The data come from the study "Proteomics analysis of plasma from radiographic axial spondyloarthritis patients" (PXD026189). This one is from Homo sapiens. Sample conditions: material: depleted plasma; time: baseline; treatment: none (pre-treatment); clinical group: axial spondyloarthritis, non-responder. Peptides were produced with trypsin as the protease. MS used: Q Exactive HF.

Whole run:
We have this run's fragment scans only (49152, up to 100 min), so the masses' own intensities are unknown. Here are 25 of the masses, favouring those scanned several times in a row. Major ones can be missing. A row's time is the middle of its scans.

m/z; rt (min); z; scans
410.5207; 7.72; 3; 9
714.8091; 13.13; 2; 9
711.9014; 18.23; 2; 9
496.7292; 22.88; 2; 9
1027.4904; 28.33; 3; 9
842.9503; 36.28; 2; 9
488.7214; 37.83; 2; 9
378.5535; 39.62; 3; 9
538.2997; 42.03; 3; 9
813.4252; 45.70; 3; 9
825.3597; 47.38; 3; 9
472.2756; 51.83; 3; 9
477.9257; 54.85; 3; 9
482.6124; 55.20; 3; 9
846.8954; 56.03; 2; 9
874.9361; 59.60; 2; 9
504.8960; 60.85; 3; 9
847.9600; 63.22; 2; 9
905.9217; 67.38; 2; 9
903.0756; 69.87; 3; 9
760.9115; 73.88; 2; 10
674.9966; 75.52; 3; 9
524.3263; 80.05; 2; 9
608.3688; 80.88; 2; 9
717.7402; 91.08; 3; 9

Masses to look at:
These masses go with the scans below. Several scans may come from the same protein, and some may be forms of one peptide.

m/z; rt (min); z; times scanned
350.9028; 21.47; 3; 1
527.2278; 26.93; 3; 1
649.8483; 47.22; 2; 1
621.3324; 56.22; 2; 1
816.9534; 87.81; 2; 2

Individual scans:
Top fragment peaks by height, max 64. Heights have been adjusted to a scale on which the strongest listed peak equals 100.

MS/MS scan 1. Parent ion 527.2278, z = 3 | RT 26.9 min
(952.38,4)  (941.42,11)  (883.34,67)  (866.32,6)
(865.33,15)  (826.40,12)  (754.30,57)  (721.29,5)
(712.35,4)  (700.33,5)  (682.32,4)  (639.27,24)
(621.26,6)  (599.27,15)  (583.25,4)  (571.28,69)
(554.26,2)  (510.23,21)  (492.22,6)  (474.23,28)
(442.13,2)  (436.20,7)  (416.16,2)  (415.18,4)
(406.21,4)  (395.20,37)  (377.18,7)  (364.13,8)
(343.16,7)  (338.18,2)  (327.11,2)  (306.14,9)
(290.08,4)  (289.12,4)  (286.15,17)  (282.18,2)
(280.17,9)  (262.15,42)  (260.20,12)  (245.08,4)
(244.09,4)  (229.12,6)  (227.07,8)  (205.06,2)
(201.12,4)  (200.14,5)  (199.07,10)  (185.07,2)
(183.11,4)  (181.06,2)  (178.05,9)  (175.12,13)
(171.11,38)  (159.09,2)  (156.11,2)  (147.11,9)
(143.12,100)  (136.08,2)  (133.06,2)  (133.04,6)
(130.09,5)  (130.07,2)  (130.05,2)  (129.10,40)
Peptide call: EVPGDC(cam)VPSEGDYR
Conf.: 65%
Alternatives: EVPGDC(cam)VPSEDGYR - 5%
The peaks leave doubt about the order of one residue pair.
Source protein: Obscurin-like protein 1 (OBSL1, O75147), if the peptide is right
Peaks accounted for (first sequence):
Imm-C(cam)	133.04
Imm-Y	136.08
y1	175.12
a2	201.12
b2	229.12
y2	338.18
y4-H2O	492.22
y4	510.23
y5-H2O	621.26
y5	639.27

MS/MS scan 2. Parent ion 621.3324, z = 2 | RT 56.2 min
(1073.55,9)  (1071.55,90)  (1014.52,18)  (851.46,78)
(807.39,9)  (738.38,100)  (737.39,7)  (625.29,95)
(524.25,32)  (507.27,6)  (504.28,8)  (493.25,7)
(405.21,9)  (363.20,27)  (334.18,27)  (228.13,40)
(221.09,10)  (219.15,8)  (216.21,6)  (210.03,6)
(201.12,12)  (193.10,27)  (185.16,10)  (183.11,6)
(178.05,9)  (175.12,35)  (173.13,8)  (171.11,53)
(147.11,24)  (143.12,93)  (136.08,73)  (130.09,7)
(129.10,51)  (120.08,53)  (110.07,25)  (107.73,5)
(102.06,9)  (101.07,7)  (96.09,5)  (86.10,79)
Peptide call: AVGYLITGYQ(deam)R
Conf.: 95%
Source protein: Pregnancy zone protein (PZP, P20742)
Peaks accounted for:
Imm-L/I	86.10
Imm-Y	136.08
a2	143.12
b2	171.11
y1	175.12
internal-GY-CO	193.10
internal-GY	221.09
b3	228.13
internal-GYL	334.18
b5	504.28
y4	524.25
y5	625.29
y6	738.38
y7	851.46
y8	1014.52
y9	1071.55

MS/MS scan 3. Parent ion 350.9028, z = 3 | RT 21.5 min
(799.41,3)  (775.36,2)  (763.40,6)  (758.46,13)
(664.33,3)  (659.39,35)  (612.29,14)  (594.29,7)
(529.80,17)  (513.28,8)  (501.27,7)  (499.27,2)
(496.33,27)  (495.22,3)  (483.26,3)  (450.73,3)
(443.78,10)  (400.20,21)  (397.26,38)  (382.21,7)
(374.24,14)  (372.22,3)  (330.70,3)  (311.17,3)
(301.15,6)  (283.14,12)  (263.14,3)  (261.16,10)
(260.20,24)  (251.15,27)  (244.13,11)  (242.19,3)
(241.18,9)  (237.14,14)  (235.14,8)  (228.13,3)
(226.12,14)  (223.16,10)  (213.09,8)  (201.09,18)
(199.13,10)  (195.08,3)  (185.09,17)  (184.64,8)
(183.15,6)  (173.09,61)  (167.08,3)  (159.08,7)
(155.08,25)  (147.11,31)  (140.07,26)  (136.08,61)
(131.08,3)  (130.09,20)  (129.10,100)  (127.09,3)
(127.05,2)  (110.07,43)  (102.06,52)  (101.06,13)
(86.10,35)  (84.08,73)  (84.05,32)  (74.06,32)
Peptide call: none found

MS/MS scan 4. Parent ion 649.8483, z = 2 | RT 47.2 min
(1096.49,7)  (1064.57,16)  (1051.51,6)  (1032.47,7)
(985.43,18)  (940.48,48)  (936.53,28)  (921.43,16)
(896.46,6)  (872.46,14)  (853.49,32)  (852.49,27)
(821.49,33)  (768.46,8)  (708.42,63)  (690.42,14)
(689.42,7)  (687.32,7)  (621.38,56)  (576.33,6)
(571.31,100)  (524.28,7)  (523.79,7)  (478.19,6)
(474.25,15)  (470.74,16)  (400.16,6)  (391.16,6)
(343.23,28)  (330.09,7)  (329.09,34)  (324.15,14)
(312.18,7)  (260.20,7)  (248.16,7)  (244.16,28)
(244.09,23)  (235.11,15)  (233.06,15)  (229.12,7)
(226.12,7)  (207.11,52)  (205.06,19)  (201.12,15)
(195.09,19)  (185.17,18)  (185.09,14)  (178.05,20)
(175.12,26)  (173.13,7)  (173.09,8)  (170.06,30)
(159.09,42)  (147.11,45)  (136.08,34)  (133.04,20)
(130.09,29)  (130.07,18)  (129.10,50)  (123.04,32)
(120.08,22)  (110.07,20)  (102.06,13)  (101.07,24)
Peptide call: SFQDLSPVIHR
Conf.: 99%
Source protein: Complement C4-B (C4B, P0C0L5)
Peaks accounted for:
Imm-Q	101.07
Imm-H	110.07
Imm-F	120.08
y1	175.12
a2	207.11
b2	235.11
y2	312.18
internal-FQD	391.16
b4	478.19
y9-H2O(2+)	523.79
y9-NH3(2+)	524.28
y5	621.38
y6-H2O	690.42
y6	708.42
y7	821.49
y8	936.53
y9	1064.57

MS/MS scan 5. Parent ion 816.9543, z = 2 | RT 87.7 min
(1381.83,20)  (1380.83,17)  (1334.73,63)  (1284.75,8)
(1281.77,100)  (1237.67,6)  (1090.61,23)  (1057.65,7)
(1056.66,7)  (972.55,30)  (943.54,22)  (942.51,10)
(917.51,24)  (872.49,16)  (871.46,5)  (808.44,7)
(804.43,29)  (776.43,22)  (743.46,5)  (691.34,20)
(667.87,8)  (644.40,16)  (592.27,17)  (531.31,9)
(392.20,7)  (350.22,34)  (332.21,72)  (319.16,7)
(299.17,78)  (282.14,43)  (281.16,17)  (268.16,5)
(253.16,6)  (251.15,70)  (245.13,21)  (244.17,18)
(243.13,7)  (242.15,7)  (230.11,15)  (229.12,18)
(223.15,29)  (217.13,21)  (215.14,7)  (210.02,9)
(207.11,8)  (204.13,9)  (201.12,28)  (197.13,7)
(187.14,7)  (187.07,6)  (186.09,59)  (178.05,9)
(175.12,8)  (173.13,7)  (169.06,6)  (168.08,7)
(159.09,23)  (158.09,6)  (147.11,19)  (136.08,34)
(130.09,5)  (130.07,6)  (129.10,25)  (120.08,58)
Peptide call: QGIPFFAQ(deam)VLLVDGK
Conf.: 99%
Source protein: Pregnancy zone protein (PZP, P20742)
Peaks accounted for:
Imm-F	120.08
y1-H2O	129.10
y1-NH3	130.09
y1	147.11
a2	158.09
b2-H2O	168.08
b2-NH3	169.06
b2	186.09
y2	204.13
internal-GIP	268.16
b3-H2O	281.16
b3-NH3	282.14
b3	299.17
y3	319.16
internal-PFF	392.20
y5	531.31
internal-PFFAQ(deam)	592.27
y6	644.40
y12(2+)	667.87
internal-PFFAQ(deam)V	691.34
y7	743.46
prec-NH3(2+)	808.44
y9	943.54
y10	1090.61
y11	1237.67
y12	1334.73

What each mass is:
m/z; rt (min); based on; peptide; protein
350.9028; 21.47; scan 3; unknown; -
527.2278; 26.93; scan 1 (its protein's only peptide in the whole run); EVPGDC(cam)VPSEGDYR (uncertain); OBSL1, if the peptide is right (rests on one peptide)
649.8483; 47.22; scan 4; SFQDLSPVIHR; C4B
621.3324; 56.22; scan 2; AVGYLITGYQ(deam)R; PZP
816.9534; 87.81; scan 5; QGIPFFAQ(deam)VLLVDGK; PZP

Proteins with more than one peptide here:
- Scans 2 and 5: 2 peptides of Pregnancy zone protein (PZP, P20742). These scans cover residues 357-371 and 1010-1020 of its 1482 residues.